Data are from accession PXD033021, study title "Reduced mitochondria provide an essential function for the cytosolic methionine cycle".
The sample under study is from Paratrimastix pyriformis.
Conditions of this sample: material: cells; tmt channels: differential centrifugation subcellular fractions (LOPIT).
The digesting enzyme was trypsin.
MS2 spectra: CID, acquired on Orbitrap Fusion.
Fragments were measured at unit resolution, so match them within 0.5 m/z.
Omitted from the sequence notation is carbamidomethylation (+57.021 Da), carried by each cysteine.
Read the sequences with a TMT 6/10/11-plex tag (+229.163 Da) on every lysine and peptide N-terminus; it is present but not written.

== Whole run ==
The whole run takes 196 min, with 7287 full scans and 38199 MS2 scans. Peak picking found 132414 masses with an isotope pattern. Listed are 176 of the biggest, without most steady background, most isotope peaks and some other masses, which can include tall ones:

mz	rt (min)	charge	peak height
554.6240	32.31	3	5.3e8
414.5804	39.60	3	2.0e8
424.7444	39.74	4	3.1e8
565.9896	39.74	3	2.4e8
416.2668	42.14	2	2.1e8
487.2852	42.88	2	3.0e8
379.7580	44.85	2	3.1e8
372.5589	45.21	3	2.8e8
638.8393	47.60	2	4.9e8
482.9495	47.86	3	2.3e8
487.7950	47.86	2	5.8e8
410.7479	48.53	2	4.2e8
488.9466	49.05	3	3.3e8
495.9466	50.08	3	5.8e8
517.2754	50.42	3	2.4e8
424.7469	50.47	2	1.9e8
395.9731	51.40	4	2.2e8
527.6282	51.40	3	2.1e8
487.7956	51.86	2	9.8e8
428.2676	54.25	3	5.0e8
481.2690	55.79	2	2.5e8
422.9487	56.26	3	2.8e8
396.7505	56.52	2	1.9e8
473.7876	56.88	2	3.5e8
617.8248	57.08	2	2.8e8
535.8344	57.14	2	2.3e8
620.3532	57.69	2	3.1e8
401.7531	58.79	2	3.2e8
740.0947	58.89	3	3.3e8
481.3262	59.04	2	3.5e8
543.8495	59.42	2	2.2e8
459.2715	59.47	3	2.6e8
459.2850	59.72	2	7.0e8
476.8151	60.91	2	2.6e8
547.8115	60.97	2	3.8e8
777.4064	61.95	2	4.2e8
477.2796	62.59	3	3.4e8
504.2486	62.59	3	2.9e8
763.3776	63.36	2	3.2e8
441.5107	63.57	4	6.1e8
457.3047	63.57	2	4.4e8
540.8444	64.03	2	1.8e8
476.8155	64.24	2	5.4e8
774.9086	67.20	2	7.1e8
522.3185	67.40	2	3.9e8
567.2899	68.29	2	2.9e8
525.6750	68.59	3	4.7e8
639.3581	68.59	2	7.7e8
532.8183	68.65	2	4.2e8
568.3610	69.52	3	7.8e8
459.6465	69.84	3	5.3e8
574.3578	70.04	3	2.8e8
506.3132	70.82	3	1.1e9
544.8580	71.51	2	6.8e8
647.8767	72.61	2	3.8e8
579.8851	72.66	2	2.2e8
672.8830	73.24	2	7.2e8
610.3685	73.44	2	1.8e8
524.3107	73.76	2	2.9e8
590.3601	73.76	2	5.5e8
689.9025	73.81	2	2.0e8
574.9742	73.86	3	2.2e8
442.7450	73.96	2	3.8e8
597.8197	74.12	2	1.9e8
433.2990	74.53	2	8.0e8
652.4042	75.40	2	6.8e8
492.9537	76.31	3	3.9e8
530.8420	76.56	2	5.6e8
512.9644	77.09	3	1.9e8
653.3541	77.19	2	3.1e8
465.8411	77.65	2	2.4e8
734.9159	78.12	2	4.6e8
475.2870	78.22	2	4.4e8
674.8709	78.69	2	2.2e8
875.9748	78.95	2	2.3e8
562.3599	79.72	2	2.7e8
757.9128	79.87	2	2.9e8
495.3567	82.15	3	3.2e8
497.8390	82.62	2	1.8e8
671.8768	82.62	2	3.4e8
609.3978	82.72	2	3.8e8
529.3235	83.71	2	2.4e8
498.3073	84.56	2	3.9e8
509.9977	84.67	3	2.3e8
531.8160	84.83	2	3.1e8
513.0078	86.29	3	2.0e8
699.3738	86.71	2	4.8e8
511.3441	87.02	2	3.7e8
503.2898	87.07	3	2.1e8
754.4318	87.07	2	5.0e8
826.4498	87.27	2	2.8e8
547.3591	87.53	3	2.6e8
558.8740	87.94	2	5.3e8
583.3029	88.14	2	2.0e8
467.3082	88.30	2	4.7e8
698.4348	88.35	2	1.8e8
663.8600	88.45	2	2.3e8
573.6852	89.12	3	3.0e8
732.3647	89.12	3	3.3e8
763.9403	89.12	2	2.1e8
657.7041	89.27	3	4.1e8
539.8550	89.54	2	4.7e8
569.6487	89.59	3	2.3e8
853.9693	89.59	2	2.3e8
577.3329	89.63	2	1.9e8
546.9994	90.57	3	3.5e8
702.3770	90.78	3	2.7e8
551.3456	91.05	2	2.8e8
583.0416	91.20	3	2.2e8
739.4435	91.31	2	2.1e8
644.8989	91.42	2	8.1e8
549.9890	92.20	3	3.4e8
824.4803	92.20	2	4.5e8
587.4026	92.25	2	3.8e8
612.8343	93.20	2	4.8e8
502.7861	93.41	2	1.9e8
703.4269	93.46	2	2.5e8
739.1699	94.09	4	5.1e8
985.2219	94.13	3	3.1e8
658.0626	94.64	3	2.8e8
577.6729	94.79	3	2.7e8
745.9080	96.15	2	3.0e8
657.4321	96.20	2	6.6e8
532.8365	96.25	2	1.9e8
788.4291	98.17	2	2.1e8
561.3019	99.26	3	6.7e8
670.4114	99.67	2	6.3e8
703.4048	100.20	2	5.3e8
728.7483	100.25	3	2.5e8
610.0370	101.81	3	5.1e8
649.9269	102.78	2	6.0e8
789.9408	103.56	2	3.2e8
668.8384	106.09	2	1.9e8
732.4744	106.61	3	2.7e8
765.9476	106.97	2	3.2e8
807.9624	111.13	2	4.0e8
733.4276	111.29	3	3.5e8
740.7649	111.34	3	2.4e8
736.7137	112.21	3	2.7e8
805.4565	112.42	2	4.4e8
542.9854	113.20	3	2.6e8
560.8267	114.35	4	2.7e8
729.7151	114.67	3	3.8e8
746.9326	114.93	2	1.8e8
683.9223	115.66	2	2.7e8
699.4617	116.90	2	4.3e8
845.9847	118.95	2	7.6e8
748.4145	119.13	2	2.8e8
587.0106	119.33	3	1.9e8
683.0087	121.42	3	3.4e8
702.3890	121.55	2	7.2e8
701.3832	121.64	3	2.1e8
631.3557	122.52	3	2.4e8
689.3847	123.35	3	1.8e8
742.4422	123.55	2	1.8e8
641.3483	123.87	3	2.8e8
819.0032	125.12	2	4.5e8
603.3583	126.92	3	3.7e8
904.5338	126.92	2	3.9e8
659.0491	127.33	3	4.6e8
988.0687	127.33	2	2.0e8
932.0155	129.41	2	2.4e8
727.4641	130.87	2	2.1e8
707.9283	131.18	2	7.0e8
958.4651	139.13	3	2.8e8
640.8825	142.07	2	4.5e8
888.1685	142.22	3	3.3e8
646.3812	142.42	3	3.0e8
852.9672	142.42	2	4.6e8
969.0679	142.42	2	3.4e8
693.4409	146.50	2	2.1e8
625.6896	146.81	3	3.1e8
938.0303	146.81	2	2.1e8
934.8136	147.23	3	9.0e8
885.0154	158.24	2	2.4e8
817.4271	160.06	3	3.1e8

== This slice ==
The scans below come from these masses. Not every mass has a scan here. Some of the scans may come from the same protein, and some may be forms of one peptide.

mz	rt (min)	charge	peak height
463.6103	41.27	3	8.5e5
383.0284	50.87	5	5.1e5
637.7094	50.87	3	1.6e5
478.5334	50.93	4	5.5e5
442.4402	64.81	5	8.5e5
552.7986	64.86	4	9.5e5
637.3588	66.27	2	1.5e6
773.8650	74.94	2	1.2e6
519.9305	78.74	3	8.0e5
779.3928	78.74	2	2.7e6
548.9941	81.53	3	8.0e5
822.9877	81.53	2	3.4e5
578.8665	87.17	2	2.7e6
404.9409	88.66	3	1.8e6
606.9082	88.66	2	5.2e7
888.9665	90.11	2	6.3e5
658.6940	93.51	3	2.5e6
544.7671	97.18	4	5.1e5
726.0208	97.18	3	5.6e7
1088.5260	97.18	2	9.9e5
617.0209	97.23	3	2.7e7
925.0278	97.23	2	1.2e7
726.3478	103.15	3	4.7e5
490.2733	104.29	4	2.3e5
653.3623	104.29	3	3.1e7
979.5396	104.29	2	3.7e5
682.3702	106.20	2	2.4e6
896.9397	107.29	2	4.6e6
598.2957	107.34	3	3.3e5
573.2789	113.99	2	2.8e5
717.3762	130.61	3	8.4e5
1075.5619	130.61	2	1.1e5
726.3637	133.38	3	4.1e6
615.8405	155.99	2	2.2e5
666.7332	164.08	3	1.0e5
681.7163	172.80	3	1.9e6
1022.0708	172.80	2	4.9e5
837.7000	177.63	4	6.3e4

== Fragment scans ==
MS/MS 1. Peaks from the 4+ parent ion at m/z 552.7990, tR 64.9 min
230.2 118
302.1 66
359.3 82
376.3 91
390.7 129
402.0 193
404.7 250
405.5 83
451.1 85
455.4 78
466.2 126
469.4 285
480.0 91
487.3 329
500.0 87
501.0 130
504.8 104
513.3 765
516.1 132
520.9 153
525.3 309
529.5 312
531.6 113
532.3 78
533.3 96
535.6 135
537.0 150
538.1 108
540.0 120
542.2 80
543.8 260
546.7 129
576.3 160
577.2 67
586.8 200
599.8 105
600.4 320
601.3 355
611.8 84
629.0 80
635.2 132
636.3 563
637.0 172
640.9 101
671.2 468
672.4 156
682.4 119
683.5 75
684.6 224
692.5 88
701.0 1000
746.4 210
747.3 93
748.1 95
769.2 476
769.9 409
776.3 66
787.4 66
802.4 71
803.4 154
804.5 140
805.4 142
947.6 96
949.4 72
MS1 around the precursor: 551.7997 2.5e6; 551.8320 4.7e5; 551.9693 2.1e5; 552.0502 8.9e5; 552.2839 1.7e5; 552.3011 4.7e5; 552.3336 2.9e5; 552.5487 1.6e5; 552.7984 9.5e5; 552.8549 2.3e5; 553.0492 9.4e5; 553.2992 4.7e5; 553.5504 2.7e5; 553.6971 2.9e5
Assignment: EQIAHEVDREHALYLR
Reliability: 99%
Source protein: Uncharacterized protein (PAPYR_8131, A0ABQ8UB89)
Identified fragments: 451.1 (y3) | 529.5 (y8++) | 636.3 (y10++) | 701.0 (y11++) | 769.2 (y12++) | 513.3 (y12+++) | 805.4 (y13++) | 359.3 (b1) | 487.3 (b2) | 600.4 (b3) | 671.2 (b4) | 404.7 (b5++) | 576.3 (b8++) | 787.4 (b11++) | 525.3 (b11+++) | 469.4 (b6++ or b2-H2O) | 586.8 (y9++ or b13+++) | 672.4 (b4 isotope)

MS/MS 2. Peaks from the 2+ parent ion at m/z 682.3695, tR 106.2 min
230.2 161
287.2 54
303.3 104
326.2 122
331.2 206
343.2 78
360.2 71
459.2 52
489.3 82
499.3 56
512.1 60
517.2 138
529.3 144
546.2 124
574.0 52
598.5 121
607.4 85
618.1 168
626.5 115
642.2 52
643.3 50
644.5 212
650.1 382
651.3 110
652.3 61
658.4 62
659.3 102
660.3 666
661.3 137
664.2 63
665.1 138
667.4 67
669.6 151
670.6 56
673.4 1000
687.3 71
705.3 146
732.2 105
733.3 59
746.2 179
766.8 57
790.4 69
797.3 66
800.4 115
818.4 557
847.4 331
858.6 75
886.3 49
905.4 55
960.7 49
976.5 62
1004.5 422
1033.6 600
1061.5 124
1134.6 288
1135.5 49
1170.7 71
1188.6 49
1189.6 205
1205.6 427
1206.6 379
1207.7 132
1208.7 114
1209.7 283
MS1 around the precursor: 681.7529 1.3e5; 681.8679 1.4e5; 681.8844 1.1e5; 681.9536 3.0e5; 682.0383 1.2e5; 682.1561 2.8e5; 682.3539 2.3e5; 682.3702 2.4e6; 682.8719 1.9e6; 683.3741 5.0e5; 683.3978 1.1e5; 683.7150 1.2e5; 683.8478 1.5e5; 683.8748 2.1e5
Assignment: TWTSLWGQR
Reliability: 99%
Source protein: Uncharacterized protein (PAPYR_9567, A0ABQ8U828)
Identified fragments: 360.2 (y3) | 546.2 (y4) | 659.3 (y5) | 746.2 (y6) | 847.4 (y7) | 1033.6 (y8) | 331.2 (b1) | 517.2 (b2) | 705.3 (b4) | 818.4 (b5) | 1004.5 (b6) | 1061.5 (b7) | 1189.6 (b8) | 343.2 (y3-NH3) | 529.3 (y4-NH3) | 499.3 (b2-H2O) | 687.3 (b4-H2O) | 800.4 (b5-H2O) | 489.3 (a2) | 790.4 (a5) | 976.5 (a6) | 303.3 (a1 or y2) | 673.4 (prec-H2O++)

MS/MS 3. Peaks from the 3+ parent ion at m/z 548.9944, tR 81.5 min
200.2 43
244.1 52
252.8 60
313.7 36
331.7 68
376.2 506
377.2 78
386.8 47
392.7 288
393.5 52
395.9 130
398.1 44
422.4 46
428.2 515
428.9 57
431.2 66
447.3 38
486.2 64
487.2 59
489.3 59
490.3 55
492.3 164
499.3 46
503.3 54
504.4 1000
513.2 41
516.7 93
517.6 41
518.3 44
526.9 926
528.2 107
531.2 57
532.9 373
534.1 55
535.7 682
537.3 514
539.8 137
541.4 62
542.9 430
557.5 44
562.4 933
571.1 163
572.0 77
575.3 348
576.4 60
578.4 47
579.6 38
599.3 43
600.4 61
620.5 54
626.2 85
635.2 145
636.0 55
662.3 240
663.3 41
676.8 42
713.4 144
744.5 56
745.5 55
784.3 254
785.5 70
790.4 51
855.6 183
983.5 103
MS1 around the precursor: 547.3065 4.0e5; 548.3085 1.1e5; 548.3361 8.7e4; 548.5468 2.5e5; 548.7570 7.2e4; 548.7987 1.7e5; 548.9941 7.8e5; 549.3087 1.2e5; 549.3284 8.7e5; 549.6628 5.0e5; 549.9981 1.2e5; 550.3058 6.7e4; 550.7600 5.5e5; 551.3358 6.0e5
Assignment: LEGALAAQSAQK
Reliability: 99%
Source protein: DUF4549 domain-containing protein (PAPYR_9468, A0ABQ8UAY0)
Identified fragments: 376.2 (y1) | 504.4 (y2) | 575.3 (y3) | 662.3 (y4) | 790.4 (y5) | 395.9 (y5++) | 431.2 (y6++) | 600.4 (b4) | 713.4 (b5) | 784.3 (b6) | 392.7 (b6++) | 855.6 (b7) | 428.2 (b7++) | 983.5 (b8) | 492.3 (b8++) | 535.7 (b9++) | 571.1 (b10++) | 635.2 (b11++) | 526.9 (b9-H2O++) | 562.4 (b10-H2O++) | 626.2 (b11-H2O++) | 542.9 (prec-H2O+++) | 377.2 (y1 isotope) | 576.4 (y3 isotope) | 663.3 (y4 isotope) | 785.5 (b6 isotope)

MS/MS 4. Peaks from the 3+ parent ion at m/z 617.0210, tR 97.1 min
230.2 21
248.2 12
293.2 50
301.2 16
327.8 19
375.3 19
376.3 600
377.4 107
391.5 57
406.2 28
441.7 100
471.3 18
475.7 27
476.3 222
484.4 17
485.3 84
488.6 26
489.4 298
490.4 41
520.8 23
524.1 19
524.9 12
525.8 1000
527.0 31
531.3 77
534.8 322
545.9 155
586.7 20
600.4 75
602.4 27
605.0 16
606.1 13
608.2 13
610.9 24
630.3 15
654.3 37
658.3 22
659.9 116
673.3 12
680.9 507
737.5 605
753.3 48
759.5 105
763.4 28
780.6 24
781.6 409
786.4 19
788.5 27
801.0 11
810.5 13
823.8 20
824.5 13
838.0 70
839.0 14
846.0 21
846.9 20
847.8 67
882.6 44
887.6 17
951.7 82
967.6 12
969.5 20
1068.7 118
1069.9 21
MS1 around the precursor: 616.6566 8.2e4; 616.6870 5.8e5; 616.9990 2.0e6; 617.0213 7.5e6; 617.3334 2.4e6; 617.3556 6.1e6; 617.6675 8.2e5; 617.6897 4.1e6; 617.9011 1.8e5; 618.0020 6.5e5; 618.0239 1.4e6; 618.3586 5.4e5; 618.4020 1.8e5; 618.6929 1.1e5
Assignment: APQQVESVYELK
Reliability: 99%
Source protein: CPBP family intramembrane metalloprotease (PAPYR_777, A0ABQ8UWB1)
Identified fragments: 376.3 (y1) | 489.4 (y2) | 781.6 (y4) | 391.5 (y4++) | 967.6 (y6) | 882.6 (b6) | 441.7 (b6++) | 969.5 (b7) | 485.3 (b7++) | 1068.7 (b8) | 534.8 (b8++) | 680.9 (b10++) | 737.5 (b11++) | 600.4 (y3-H2O) | 763.4 (y4-H2O) | 476.3 (b7-H2O++) | 525.8 (b8-H2O++) | 377.4 (y1 isotope) | 490.4 (y2 isotope) | 1069.9 (b8 isotope)

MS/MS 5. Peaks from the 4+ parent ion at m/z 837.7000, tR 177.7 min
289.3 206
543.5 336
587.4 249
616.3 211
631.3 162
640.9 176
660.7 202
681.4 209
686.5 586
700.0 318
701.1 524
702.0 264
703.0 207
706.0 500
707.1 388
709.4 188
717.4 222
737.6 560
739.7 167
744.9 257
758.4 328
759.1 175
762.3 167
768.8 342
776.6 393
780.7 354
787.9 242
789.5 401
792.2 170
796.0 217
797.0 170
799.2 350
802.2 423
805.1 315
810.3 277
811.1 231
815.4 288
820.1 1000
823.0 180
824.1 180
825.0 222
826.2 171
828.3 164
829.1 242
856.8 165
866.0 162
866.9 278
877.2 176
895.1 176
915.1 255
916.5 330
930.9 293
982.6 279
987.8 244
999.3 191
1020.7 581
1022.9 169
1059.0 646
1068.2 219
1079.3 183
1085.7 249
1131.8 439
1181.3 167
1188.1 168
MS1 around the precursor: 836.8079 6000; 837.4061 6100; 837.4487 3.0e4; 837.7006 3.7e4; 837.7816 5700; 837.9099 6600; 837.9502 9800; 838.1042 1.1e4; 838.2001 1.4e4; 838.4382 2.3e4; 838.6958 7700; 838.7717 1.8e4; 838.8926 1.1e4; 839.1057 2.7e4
Assignment: LFSAQPVISQTQQMQGAALMATEVDALLR picked at isotope +1
Reliability: 90%
Source protein: DUF4549 domain-containing protein (PAPYR_9468, A0ABQ8UAY0)
Identified fragments: 587.4 (y5) | 686.5 (y6) | 815.4 (y7) | 916.5 (y8) | 1131.8 (y21++) | 1188.1 (y22++) | 776.6 (b5) | 1085.7 (b8) | 895.1 (b14++) | 1059.0 (b18++) | 758.4 (b5-H2O) | 987.8 (b16++ or y9)

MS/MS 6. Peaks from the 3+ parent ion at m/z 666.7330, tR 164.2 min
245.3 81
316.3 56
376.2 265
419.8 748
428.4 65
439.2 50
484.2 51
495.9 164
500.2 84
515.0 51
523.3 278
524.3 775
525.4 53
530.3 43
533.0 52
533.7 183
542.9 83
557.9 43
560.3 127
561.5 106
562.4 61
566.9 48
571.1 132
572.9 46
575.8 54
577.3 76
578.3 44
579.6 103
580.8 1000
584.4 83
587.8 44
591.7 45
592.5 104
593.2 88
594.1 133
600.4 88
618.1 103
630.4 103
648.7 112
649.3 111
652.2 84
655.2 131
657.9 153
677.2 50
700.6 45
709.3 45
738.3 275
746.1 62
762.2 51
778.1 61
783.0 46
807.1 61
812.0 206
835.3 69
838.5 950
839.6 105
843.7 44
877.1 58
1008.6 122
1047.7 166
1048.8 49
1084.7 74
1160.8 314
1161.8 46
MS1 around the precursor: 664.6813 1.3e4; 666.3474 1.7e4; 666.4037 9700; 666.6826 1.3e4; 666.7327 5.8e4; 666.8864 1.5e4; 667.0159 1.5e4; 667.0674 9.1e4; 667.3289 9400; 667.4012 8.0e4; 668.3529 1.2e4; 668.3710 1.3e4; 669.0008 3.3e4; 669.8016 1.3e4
Assignment: SFIGSGVLGLPFAFK
Reliability: 99%
Source protein: Transmembrane amino acid transporter (PAPYR_1232, A0ABQ8UWD5)
Identified fragments: 376.2 (y1) | 523.3 (y2) | 838.5 (y5) | 419.8 (y5++) | 1008.6 (y7) | 439.2 (b7++) | 495.9 (b8++) | 1047.7 (b9) | 524.3 (b9++) | 1160.8 (b10) | 580.8 (b10++) | 738.3 (b13++) | 812.0 (b14++) | 839.6 (y5 isotope) | 1048.8 (b9 isotope) | 1161.8 (b10 isotope)

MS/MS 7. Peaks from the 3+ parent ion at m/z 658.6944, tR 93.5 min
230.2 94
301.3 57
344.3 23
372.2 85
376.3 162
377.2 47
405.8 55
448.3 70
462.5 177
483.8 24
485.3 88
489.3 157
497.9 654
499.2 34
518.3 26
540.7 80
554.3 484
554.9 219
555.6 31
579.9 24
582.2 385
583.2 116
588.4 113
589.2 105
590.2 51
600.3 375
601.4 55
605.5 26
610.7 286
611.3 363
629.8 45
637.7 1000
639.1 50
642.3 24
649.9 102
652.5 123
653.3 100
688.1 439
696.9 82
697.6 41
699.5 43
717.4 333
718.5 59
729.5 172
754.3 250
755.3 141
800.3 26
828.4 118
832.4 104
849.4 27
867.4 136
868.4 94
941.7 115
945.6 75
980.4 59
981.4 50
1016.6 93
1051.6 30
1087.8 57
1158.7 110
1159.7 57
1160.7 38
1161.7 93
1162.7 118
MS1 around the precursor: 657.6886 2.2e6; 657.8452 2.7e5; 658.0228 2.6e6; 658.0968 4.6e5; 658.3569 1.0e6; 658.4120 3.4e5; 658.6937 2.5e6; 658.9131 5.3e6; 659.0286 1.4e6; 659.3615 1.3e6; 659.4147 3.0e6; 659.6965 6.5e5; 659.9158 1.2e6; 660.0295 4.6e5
Assignment: VTHGEGLAILTAPYM[Oxidation]R
Reliability: 99%
Source protein: NADH-dependent butanol dehydrogenase A (PAPYR_276, A0ABQ8UVA6)
Identified fragments: 485.3 (y3) | 582.2 (y4) | 653.3 (y5) | 754.3 (y6) | 867.4 (y7) | 980.4 (y8) | 1051.6 (y9) | 405.8 (b6++) | 462.5 (b7++) | 497.9 (b8++) | 554.3 (b9++) | 610.7 (b10++) | 696.9 (b12++) | 849.4 (y7-H2O) | 688.1 (b12-H2O++) | 301.3 (a1) | 583.2 (y4 isotope) | 755.3 (y6 isotope) | 868.4 (y7 isotope)

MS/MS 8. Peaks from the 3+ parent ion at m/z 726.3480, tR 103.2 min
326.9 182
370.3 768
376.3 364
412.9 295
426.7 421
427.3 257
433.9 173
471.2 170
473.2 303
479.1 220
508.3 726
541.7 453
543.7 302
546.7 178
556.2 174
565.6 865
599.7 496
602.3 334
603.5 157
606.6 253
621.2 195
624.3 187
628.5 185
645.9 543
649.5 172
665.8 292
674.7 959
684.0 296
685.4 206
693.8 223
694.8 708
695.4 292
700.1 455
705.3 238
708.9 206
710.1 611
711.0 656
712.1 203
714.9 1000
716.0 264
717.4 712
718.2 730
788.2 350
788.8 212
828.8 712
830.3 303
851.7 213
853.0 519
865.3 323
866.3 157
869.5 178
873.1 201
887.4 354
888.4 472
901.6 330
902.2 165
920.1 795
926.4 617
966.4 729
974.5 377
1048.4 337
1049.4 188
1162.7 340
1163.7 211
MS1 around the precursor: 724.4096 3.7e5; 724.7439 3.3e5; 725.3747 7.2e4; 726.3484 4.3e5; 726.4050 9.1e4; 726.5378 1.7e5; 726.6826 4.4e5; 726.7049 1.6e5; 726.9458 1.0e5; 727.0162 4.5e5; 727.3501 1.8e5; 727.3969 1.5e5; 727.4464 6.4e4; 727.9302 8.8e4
Assignment: WAHDLYN[Deamidated]CGVEEAINR
Reliability: 98%
Source protein: NADH-dependent butanol dehydrogenase A (PAPYR_276, A0ABQ8UVA6)
Identified fragments: 473.2 (y4) | 602.3 (y5) | 830.3 (y7) | 887.4 (y8) | 1162.7 (y10) | 624.3 (b3) | 370.3 (b4++) | 426.7 (b5++) | 508.3 (b6++) | 645.9 (b8++) | 674.7 (b9++) | 788.8 (b11++) | 853.0 (b12++) | 888.4 (b13++) | 603.5 (y5 isotope) | 1163.7 (y10 isotope)

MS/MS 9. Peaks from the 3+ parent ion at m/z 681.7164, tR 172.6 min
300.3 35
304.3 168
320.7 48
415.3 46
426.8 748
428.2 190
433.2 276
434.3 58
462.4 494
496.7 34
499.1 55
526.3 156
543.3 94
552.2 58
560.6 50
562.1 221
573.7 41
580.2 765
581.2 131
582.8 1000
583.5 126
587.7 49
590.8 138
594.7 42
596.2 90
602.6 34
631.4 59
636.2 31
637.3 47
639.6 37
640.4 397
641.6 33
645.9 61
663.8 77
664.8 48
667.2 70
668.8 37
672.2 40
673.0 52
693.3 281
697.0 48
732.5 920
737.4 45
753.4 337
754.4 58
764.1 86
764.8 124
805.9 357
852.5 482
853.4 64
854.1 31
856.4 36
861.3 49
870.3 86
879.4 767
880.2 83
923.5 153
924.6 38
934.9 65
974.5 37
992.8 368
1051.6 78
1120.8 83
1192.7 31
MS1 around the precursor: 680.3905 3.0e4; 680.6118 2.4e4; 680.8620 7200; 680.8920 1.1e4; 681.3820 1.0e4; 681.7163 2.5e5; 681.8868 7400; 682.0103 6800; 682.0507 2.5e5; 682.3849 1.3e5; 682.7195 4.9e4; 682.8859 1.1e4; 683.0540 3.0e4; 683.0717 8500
Assignment: LAEPLVAQLDALFEER
Reliability: 99%
Source protein: Nucleolar protein 9 (PAPYR_1844, A0ABQ8URE1)
Identified fragments: 304.3 (y2) | 433.2 (y3) | 580.2 (y4) | 693.3 (y5) | 879.4 (y7) | 496.7 (y8++) | 596.2 (y10++) | 645.9 (y11++) | 543.3 (b3) | 753.4 (b5) | 852.5 (b6) | 426.8 (b6++) | 923.5 (b7) | 462.4 (b7++) | 1051.6 (b8) | 526.3 (b8++) | 582.8 (b9++) | 732.5 (b12++) | 805.9 (b13++) | 870.3 (b14++) | 631.4 (b10-H2O++) | 640.4 (b4 or b10++) | 434.3 (y3 isotope) | 581.2 (y4 isotope) | 754.4 (b5 isotope) | 853.4 (b6 isotope) | 880.2 (y7 isotope) | 924.6 (b7 isotope)

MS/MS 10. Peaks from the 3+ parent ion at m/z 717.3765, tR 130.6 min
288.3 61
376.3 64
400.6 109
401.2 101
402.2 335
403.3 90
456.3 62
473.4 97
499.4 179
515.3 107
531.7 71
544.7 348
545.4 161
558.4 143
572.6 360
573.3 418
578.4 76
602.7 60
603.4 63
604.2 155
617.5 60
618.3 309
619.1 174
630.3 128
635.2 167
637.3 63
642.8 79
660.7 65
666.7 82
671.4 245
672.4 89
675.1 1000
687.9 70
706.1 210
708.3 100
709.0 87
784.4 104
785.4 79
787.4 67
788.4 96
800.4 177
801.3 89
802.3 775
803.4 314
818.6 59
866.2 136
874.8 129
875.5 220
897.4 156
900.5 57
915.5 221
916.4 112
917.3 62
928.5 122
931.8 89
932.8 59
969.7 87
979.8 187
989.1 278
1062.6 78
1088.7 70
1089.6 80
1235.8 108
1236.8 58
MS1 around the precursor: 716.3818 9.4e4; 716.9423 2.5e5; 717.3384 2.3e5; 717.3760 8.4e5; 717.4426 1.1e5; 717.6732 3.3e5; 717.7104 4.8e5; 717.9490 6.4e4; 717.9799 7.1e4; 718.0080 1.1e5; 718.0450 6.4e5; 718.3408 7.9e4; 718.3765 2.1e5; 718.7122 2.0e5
Assignment: GSLALEQCFLN[Deamidated]GDINIR
Reliability: 85%
Alternative assignments: something else, probability 15%
Source protein: Nucleolar protein 9 (PAPYR_1844, A0ABQ8URE1)
Identified fragments: 288.3 (y2) | 402.2 (y3) | 515.3 (y4) | 630.3 (y5) | 802.3 (y7) | 915.5 (y8) | 1062.6 (y9) | 531.7 (y9++) | 558.4 (b4) | 671.4 (b5) | 800.4 (b6) | 928.5 (b7) | 1088.7 (b8) | 544.7 (b8++) | 1235.8 (b9) | 618.3 (b9++) | 675.1 (b10++) | 818.6 (b13++) | 874.8 (b14++) | 931.8 (b15++) | 784.4 (y7-H2O) | 900.5 (a7) | 403.3 (y3 isotope) | 672.4 (b5 isotope) | 801.3 (b6 isotope) | 803.4 (y7 isotope) | 916.4 (y8 isotope) | 1236.8 (b9 isotope)

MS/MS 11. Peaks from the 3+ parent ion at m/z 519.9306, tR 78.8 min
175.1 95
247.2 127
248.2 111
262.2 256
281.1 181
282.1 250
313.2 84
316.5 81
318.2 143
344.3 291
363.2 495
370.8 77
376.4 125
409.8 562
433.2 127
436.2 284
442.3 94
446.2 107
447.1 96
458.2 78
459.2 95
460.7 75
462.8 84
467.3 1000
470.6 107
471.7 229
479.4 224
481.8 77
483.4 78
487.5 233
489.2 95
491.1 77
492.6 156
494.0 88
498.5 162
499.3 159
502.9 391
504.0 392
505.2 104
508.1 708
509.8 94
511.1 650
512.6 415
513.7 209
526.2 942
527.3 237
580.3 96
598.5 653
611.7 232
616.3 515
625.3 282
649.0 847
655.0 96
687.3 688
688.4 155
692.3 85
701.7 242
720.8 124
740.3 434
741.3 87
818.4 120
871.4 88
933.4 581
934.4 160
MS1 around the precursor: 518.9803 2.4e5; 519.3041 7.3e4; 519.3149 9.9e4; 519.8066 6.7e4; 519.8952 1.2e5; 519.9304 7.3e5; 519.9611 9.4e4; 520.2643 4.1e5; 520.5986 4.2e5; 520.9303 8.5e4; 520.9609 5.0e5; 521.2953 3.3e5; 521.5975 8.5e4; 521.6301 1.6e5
Assignment: ESAVAMDVYTSR
Reliability: 99%
Source protein: Nucleolar protein 9 (PAPYR_1844, A0ABQ8URE1)
Identified fragments: 175.1 (y1) | 262.2 (y2) | 363.2 (y3) | 526.2 (y4) | 625.3 (y5) | 313.2 (y5++) | 740.3 (y6) | 370.8 (y6++) | 871.4 (y7) | 436.2 (y7++) | 471.7 (y8++) | 446.2 (b2) | 616.3 (b4) | 687.3 (b5) | 818.4 (b6) | 409.8 (b6++) | 933.4 (b7) | 467.3 (b7++) | 598.5 (b9++) | 649.0 (b10++) | 692.3 (b11++) | 458.2 (b7-H2O++) | 489.2 (a3) | 527.3 (y4 isotope) | 688.4 (b5 isotope) | 741.3 (y6 isotope) | 934.4 (b7 isotope)

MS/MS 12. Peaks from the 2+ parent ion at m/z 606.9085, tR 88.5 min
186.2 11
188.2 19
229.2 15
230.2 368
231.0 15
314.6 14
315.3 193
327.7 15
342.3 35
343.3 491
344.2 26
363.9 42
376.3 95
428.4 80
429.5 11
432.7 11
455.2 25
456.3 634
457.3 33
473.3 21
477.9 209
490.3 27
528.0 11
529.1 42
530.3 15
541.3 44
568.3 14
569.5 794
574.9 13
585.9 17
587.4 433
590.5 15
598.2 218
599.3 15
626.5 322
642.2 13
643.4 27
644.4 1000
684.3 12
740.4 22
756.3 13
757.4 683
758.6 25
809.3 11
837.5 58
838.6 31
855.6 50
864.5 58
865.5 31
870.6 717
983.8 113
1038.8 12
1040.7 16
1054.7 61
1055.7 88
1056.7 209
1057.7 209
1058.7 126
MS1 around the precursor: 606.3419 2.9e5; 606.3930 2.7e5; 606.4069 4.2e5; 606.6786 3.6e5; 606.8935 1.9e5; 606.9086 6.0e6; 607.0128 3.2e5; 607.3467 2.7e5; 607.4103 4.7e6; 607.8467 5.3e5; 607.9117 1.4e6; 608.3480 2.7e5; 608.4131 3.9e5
Assignment: IILGPNK
Reliability: 99%
Source protein: NADH-dependent butanol dehydrogenase A (PAPYR_276, A0ABQ8UVA6)
Identified fragments: 376.3 (y1) | 490.3 (y2) | 587.4 (y3) | 644.4 (y4) | 757.4 (y5) | 870.6 (y6) | 343.3 (b1) | 456.3 (b2) | 569.5 (b3) | 626.5 (b4) | 837.5 (b6) | 473.3 (y2-NH3) | 740.4 (y5-NH3) | 315.3 (a1) | 428.4 (a2) | 541.3 (a3) | 598.2 (prec-H2O++) | 457.3 (b2 isotope) | 838.6 (b6 isotope)

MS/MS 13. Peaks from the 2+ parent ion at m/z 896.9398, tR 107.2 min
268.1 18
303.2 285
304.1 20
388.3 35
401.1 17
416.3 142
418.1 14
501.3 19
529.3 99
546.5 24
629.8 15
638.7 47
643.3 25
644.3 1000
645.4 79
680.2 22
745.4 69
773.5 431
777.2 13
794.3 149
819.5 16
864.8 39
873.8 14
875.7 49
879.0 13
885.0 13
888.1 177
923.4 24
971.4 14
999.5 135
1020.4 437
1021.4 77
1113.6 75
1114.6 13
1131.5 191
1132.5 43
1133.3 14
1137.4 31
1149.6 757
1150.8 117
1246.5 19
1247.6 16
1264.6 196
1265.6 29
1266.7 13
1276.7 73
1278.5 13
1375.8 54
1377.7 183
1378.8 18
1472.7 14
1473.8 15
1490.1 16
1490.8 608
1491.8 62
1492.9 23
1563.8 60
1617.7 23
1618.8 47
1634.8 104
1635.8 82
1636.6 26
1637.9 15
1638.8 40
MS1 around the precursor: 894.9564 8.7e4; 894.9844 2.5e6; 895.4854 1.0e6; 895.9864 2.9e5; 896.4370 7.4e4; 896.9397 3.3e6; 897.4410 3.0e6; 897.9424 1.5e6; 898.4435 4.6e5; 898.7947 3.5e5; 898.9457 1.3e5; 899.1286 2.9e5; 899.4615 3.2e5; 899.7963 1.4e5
Assignment: WLDEPENYVDGAR
Reliability: 99%
Source protein: Uncharacterized protein (PAPYR_8131, A0ABQ8UB89)
Identified fragments: 303.2 (y3) | 794.3 (y7) | 923.4 (y8) | 1020.4 (y9) | 1149.6 (y10) | 1264.6 (y11) | 1377.7 (y12) | 416.3 (b1) | 529.3 (b2) | 644.3 (b3) | 773.5 (b4) | 999.5 (b6) | 1113.6 (b7) | 1276.7 (b8) | 1375.8 (b9) | 1490.8 (b10) | 1618.8 (b12) | 1131.5 (y10-H2O) | 1246.5 (y11-H2O) | 1472.7 (b10-H2O) | 1473.8 (b10-NH3) | 388.3 (a1) | 745.4 (a4) | 888.1 (prec-H2O++) | 645.4 (b3 isotope) | 1021.4 (y9 isotope) | 1114.6 (b7 isotope) | 1150.8 (y10 isotope) | 1265.6 (y11 isotope) | 1378.8 (y12 isotope) | 1491.8 (b10 isotope)

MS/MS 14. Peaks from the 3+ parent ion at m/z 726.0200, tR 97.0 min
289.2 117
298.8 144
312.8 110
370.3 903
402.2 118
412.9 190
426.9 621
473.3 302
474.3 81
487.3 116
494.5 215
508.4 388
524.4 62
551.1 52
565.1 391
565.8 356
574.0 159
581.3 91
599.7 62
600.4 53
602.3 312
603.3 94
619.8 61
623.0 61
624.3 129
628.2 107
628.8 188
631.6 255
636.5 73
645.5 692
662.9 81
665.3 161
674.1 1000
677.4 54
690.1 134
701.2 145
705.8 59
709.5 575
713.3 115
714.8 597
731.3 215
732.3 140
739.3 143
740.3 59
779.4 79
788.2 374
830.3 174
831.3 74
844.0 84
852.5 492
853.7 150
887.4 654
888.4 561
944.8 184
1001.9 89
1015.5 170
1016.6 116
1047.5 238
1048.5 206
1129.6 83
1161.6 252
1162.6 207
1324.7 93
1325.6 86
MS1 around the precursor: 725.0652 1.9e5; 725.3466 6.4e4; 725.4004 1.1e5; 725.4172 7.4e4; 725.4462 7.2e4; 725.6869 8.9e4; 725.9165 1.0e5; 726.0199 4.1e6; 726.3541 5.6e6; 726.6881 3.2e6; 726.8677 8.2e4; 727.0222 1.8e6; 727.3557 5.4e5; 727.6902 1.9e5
Against scan 8, the neutral mass is about 0.98 Da lighter. Recurring here: scan 8's b5++, b6++, b8++, b12++, y4, y5, y7 and y8.
Assignment: WAHDLYNCGVEEAINR
Reliability: 99%
Source protein: NADH-dependent butanol dehydrogenase A (PAPYR_276, A0ABQ8UVA6)
Identified fragments: 289.2 (y2) | 402.2 (y3) | 473.3 (y4) | 602.3 (y5) | 731.3 (y6) | 830.3 (y7) | 887.4 (y8) | 1047.5 (y9) | 524.4 (y9++) | 1161.6 (y10) | 581.3 (y10++) | 1324.7 (y11) | 662.9 (y11++) | 487.3 (b2) | 624.3 (b3) | 312.8 (b3++) | 739.3 (b4) | 370.3 (b4++) | 426.9 (b5++) | 1015.5 (b6) | 508.4 (b6++) | 1129.6 (b7) | 565.8 (b7++) | 645.5 (b8++) | 674.1 (b9++) | 788.2 (b11++) | 852.5 (b12++) | 944.8 (b14++) | 1001.9 (b15++) | 713.3 (y6-H2O) | 636.5 (b8-H2O++) | 474.3 (y4 isotope) | 603.3 (y5 isotope) | 740.3 (b4 isotope) | 831.3 (y7 isotope) | 1016.6 (b6 isotope) | 1162.6 (y10 isotope) | 1325.6 (y11 isotope)

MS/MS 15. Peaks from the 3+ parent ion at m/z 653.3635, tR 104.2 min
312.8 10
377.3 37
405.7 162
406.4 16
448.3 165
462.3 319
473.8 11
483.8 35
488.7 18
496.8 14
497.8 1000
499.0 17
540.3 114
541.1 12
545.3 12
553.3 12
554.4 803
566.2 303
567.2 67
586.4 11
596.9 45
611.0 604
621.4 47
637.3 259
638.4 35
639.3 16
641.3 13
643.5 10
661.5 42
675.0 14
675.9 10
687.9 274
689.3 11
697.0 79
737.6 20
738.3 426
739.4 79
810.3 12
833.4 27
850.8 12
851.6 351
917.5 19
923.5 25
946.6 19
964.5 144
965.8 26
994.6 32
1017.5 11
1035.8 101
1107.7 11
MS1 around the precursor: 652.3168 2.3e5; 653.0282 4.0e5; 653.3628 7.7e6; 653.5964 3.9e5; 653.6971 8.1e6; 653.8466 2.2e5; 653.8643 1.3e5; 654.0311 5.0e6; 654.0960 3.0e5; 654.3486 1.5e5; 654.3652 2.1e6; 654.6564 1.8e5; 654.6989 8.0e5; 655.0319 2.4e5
Relative to scan 7, this peptide measures about 15.99 Da lighter. Recurring here: scan 7's b6++, b7++, b8++, b9++ and b10++. Moved by the same mass: that scan's y4 to 566.2, y5 to 637.3, y6 to 738.3, y7 to 851.6, y8 to 964.5.
Assignment: VTHGEGLAILTAPYMR
Reliability: 99%
Source protein: NADH-dependent butanol dehydrogenase A (PAPYR_276, A0ABQ8UVA6)
Identified fragments: 566.2 (y4) | 637.3 (y5) | 738.3 (y6) | 851.6 (y7) | 964.5 (y8) | 377.3 (b5++) | 405.7 (b6++) | 923.5 (b7) | 462.3 (b7++) | 994.6 (b8) | 497.8 (b8++) | 554.4 (b9++) | 611.0 (b10++) | 661.5 (b11++) | 833.4 (y7-H2O) | 638.4 (y5 isotope) | 739.4 (y6 isotope)

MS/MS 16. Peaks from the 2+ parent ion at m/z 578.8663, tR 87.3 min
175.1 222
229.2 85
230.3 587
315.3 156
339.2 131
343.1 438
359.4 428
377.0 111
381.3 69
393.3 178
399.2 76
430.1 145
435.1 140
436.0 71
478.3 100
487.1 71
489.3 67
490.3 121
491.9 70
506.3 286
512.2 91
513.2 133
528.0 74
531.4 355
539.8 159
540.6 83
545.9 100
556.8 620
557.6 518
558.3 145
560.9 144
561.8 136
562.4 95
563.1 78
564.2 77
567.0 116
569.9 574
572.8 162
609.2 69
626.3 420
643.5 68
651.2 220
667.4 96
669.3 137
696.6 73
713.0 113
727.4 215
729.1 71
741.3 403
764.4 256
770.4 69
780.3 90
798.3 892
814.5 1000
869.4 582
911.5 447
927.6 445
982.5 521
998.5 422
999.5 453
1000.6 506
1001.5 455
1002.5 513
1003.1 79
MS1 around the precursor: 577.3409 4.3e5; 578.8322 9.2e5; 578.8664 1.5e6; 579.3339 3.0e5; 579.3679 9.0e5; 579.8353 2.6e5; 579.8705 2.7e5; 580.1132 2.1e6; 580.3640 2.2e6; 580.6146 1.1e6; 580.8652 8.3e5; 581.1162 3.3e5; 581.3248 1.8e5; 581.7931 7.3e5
Assignment: ISTPLQIR
Reliability: 90%
Source protein: Nucleolar protein 9 (PAPYR_1844, A0ABQ8URE1)
Identified fragments: 175.1 (y1) | 626.3 (y5) | 727.4 (y6) | 814.5 (y7) | 343.1 (b1) | 430.1 (b2) | 531.4 (b3) | 741.3 (b5) | 869.4 (b6) | 982.5 (b7) | 399.2 (y3-NH3) | 512.2 (y4-NH3) | 609.2 (y5-NH3) | 513.2 (b3-H2O) | 315.3 (a1) | 569.9 (prec-H2O++)

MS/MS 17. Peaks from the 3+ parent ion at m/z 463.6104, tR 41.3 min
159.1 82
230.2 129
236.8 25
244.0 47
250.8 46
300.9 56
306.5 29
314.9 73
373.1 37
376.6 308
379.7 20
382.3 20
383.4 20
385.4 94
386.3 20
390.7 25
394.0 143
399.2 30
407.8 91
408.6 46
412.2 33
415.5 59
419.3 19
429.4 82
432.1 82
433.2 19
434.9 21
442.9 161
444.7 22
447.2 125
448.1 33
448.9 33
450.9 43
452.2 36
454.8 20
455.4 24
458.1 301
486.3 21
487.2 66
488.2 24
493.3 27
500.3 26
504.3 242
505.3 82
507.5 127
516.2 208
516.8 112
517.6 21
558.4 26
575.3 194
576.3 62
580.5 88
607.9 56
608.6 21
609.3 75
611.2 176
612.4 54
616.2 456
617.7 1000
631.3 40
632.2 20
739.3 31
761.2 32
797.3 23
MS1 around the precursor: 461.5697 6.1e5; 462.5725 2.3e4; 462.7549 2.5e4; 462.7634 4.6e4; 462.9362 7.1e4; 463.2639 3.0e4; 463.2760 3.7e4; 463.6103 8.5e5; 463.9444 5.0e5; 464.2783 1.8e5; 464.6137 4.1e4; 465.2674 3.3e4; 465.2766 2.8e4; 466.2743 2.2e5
Assignment: RNQWAQK
Reliability: 99%
Source protein: Nucleolar protein 9 (PAPYR_1844, A0ABQ8URE1)
Identified fragments: 376.6 (y1) | 504.3 (y2) | 575.3 (y3) | 500.3 (b2) | 407.8 (b4++) | 507.5 (b6++) | 486.3 (y2-H2O) | 611.2 (b3-NH3) | 159.1 (imm. W) | 505.3 (y2 isotope) | 576.3 (y3 isotope) | 612.4 (b3-NH3 isotope)

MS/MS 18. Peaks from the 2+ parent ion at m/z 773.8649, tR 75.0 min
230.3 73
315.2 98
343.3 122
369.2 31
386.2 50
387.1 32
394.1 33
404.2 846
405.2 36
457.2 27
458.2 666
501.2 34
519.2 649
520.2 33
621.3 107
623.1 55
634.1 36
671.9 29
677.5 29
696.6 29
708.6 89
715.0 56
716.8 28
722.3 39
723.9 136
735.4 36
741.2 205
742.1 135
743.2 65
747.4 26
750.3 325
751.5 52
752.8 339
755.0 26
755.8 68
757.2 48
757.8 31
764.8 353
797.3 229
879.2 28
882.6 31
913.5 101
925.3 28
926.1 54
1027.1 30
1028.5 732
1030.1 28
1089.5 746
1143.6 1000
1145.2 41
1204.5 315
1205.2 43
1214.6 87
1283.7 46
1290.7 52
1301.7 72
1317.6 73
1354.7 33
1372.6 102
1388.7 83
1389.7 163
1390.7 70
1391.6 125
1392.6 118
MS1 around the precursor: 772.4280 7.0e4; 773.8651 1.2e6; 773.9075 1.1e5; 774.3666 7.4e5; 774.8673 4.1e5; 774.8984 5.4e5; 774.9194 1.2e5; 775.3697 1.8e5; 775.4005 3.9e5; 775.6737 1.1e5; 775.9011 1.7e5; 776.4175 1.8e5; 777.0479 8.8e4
Assignment: IDYEYDDASAR
Reliability: 99%
Source protein: DUF4549 domain-containing protein (PAPYR_9468, A0ABQ8UAY0)
Identified fragments: 404.2 (y4) | 519.2 (y5) | 797.3 (y7) | 1089.5 (y9) | 1204.5 (y10) | 343.3 (b1) | 458.2 (b2) | 621.3 (b3) | 750.3 (b4) | 913.5 (b5) | 1028.5 (b6) | 1143.6 (b7) | 1214.6 (b8) | 1301.7 (b9) | 1372.6 (b10) | 386.2 (y4-H2O) | 501.2 (y5-H2O) | 1283.7 (b9-H2O) | 1354.7 (b10-H2O) | 315.2 (a1) | 722.3 (a4) | 764.8 (prec-H2O++) | 405.2 (y4 isotope) | 520.2 (y5 isotope)

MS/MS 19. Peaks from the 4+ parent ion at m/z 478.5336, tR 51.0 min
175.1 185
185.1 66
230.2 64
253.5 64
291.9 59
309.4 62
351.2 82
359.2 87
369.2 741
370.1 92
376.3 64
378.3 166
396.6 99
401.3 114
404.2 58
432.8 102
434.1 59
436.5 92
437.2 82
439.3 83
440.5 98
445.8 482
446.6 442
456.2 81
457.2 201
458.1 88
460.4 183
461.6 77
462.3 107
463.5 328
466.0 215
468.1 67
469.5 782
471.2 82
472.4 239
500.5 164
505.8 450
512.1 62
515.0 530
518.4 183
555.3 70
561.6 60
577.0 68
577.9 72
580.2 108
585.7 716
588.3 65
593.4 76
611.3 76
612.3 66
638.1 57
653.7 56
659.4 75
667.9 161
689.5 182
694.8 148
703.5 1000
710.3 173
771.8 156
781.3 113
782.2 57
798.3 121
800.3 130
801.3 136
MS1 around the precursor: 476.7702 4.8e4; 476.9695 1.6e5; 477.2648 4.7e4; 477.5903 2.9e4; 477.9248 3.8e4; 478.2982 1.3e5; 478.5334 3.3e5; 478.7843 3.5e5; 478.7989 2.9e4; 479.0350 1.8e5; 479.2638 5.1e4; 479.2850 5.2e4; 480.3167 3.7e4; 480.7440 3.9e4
Assignment: EKRPAFFAHPPR
Reliability: 90%
Source protein: NADH-dependent butanol dehydrogenase A (PAPYR_276, A0ABQ8UVA6)
Identified fragments: 175.1 (y1) | 369.2 (y3) | 185.1 (y3++) | 436.5 (y7++) | 359.2 (b1) | 667.9 (b7++) | 445.8 (b7+++) | 703.5 (b8++) | 469.5 (b8+++) | 771.8 (b9++) | 515.0 (b9+++) | 351.2 (y3-H2O) | 370.1 (y3 isotope)

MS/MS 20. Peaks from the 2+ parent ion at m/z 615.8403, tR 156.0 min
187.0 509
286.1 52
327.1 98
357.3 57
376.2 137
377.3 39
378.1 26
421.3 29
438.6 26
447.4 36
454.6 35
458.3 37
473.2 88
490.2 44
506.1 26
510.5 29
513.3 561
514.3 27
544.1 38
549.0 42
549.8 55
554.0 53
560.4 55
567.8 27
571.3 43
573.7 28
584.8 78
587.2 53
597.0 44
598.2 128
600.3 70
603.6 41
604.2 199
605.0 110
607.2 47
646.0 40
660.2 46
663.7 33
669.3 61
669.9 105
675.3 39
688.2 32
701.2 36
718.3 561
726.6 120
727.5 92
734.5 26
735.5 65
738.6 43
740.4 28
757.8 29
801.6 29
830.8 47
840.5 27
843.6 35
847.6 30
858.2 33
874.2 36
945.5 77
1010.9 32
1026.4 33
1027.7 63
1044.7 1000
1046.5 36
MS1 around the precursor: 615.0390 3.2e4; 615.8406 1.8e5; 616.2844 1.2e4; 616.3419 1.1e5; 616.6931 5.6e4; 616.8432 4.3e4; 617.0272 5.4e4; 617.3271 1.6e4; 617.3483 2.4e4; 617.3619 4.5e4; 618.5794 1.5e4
Assignment: unassigned

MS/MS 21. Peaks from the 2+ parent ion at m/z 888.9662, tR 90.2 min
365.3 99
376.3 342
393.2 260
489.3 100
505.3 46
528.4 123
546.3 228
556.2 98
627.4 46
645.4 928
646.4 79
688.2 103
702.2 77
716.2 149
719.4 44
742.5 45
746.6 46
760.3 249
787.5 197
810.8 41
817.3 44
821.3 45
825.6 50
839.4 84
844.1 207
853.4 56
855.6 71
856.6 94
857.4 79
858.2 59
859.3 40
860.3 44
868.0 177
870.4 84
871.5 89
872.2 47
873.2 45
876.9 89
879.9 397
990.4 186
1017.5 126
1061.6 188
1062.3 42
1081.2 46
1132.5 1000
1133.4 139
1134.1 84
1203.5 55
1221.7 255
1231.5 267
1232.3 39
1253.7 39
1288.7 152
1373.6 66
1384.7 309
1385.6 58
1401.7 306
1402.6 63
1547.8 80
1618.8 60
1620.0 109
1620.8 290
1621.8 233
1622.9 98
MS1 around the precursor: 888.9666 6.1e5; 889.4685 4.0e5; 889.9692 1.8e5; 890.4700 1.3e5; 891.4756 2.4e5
Assignment: YYCATEDVGIK
Reliability: 99%
Source protein: CYTH domain-containing protein (PAPYR_7448, A0ABQ8UD12)
Identified fragments: 376.3 (y1) | 489.3 (y2) | 546.3 (y3) | 645.4 (y4) | 760.3 (y5) | 990.4 (y7) | 1061.6 (y8) | 1221.7 (y9) | 1384.7 (y10) | 393.2 (b1) | 556.2 (b2) | 716.2 (b3) | 787.5 (b4) | 1017.5 (b6) | 1132.5 (b7) | 1231.5 (b8) | 1288.7 (b9) | 1401.7 (b10) | 627.4 (y4-H2O) | 742.5 (y5-H2O) | 871.5 (y6-H2O) | 870.4 (b5-H2O) | 365.3 (a1) | 688.2 (a3) | 860.3 (a5) | 1373.6 (a10) | 528.4 (y3-H2O or a2) | 879.9 (prec-H2O++) | 646.4 (y4 isotope) | 1133.4 (b7 isotope) | 1385.6 (y10 isotope) | 1402.6 (b10 isotope)

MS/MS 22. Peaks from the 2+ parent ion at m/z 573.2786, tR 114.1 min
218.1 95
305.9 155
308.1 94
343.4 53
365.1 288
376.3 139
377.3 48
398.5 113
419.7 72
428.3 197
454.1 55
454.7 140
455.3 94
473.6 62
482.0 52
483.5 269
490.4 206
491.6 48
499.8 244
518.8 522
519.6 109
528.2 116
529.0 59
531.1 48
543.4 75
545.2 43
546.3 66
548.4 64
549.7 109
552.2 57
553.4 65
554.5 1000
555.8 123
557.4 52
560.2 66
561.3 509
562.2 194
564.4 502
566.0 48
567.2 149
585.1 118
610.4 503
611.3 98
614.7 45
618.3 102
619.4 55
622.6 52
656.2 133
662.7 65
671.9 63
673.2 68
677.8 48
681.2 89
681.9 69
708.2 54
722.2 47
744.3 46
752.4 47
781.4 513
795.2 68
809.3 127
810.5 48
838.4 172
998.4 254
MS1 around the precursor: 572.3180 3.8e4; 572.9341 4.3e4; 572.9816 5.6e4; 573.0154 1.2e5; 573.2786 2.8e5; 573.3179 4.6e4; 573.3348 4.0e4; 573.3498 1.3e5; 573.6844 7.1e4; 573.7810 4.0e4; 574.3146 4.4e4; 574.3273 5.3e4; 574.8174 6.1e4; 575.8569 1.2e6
Assignment: LFAGYGCE
Reliability: 99%
Source protein: NADH-dependent butanol dehydrogenase A (PAPYR_276, A0ABQ8UVA6)
Identified fragments: 308.1 (y2) | 365.1 (y3) | 528.2 (y4) | 585.1 (y5) | 656.2 (y6) | 343.4 (b1) | 490.4 (b2) | 561.3 (b3) | 618.3 (b4) | 781.4 (b5) | 838.4 (b6) | 998.4 (b7) | 567.2 (y5-H2O) | 543.4 (b3-H2O) | 564.4 (prec-H2O++) | 491.6 (b2 isotope) | 562.2 (b3 isotope) | 619.4 (b4 isotope)

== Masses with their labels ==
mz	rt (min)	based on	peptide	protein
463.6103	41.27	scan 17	RNQWAQK	Nucleolar protein 9 (A0ABQ8URE1)
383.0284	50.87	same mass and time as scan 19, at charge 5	EKRPAFFAHPPR	NADH-dependent butanol dehydrogenase A (A0ABQ8UVA6)
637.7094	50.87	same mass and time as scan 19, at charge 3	EKRPAFFAHPPR	NADH-dependent butanol dehydrogenase A (A0ABQ8UVA6)
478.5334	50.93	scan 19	EKRPAFFAHPPR	NADH-dependent butanol dehydrogenase A (A0ABQ8UVA6)
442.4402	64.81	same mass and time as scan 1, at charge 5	EQIAHEVDREHALYLR	Uncharacterized protein (A0ABQ8UB89)
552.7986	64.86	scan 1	EQIAHEVDREHALYLR	Uncharacterized protein (A0ABQ8UB89)
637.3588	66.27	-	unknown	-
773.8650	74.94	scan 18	IDYEYDDASAR	DUF4549 domain-containing protein (A0ABQ8UAY0)
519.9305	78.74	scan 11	ESAVAMDVYTSR	Nucleolar protein 9 (A0ABQ8URE1)
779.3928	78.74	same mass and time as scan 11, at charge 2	ESAVAMDVYTSR	Nucleolar protein 9 (A0ABQ8URE1)
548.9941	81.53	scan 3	LEGALAAQSAQK	DUF4549 domain-containing protein (A0ABQ8UAY0)
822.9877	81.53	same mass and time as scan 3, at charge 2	LEGALAAQSAQK	DUF4549 domain-containing protein (A0ABQ8UAY0)
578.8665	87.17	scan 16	ISTPLQIR	Nucleolar protein 9 (A0ABQ8URE1)
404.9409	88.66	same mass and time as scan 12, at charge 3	IILGPNK	NADH-dependent butanol dehydrogenase A (A0ABQ8UVA6)
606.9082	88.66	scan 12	IILGPNK	NADH-dependent butanol dehydrogenase A (A0ABQ8UVA6)
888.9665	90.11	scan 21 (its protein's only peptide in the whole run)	YYCATEDVGIK	CYTH domain-containing protein (A0ABQ8UD12) (rests on one peptide)
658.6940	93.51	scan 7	VTHGEGLAILTAPYM[Oxidation]R	NADH-dependent butanol dehydrogenase A (A0ABQ8UVA6)
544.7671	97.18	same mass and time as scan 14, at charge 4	WAHDLYNCGVEEAINR	NADH-dependent butanol dehydrogenase A (A0ABQ8UVA6)
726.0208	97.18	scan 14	WAHDLYNCGVEEAINR	NADH-dependent butanol dehydrogenase A (A0ABQ8UVA6)
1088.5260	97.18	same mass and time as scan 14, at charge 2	WAHDLYNCGVEEAINR	NADH-dependent butanol dehydrogenase A (A0ABQ8UVA6)
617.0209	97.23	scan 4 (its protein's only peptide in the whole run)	APQQVESVYELK	CPBP family intramembrane metalloprotease (A0ABQ8UWB1) (rests on one peptide)
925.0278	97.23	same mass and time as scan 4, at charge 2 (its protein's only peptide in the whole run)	APQQVESVYELK	CPBP family intramembrane metalloprotease (A0ABQ8UWB1) (rests on one peptide)
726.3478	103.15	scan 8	WAHDLYN[Deamidated]CGVEEAINR	NADH-dependent butanol dehydrogenase A (A0ABQ8UVA6)
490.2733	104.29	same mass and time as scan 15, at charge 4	VTHGEGLAILTAPYMR	NADH-dependent butanol dehydrogenase A (A0ABQ8UVA6)
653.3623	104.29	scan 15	VTHGEGLAILTAPYMR	NADH-dependent butanol dehydrogenase A (A0ABQ8UVA6)
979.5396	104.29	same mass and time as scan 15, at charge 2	VTHGEGLAILTAPYMR	NADH-dependent butanol dehydrogenase A (A0ABQ8UVA6)
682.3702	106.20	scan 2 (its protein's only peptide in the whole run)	TWTSLWGQR	Uncharacterized protein (A0ABQ8U828) (rests on one peptide)
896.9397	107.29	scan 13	WLDEPENYVDGAR	Uncharacterized protein (A0ABQ8UB89)
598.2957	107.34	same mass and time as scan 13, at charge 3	WLDEPENYVDGAR	Uncharacterized protein (A0ABQ8UB89)
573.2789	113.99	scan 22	LFAGYGCE	NADH-dependent butanol dehydrogenase A (A0ABQ8UVA6)
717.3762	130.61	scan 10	GSLALEQCFLN[Deamidated]GDINIR	Nucleolar protein 9 (A0ABQ8URE1)
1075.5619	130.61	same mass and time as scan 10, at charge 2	GSLALEQCFLN[Deamidated]GDINIR	Nucleolar protein 9 (A0ABQ8URE1)
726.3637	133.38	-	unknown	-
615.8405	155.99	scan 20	unknown	-
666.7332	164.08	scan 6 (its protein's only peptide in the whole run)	SFIGSGVLGLPFAFK	Transmembrane amino acid transporter (A0ABQ8UWD5) (rests on one peptide)
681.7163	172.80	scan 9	LAEPLVAQLDALFEER	Nucleolar protein 9 (A0ABQ8URE1)
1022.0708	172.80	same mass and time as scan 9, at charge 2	LAEPLVAQLDALFEER	Nucleolar protein 9 (A0ABQ8URE1)
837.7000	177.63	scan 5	LFSAQPVISQTQQMQGAALMATEVDALLR picked at isotope +1	DUF4549 domain-containing protein (A0ABQ8UAY0)

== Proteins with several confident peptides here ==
- Scans 1 and 13: 2 peptides of Uncharacterized protein (PAPYR_8131, A0ABQ8UB89). These scans cover residues 167-195 of its 218 residues.
- Scans 3, 5 and 18: 3 peptides of DUF4549 domain-containing protein (PAPYR_9468, A0ABQ8UAY0). These scans cover residues 209-219, 223-234 and 621-649 of its 919 residues.
- Scans 7, 8, 12, 14, 15, 19 and 22: 5 peptides of NADH-dependent butanol dehydrogenase A (PAPYR_276, A0ABQ8UVA6). These scans cover residues 13-19, 162-173, 282-297, 313-328 and 358-365 of its 824 residues.
- Scans 9, 10, 11, 16 and 17: 5 peptides of Nucleolar protein 9 (PAPYR_1844, A0ABQ8URE1). These scans cover residues 47-58, 66-73, 221-227, 443-458 and 619-635 of its 841 residues.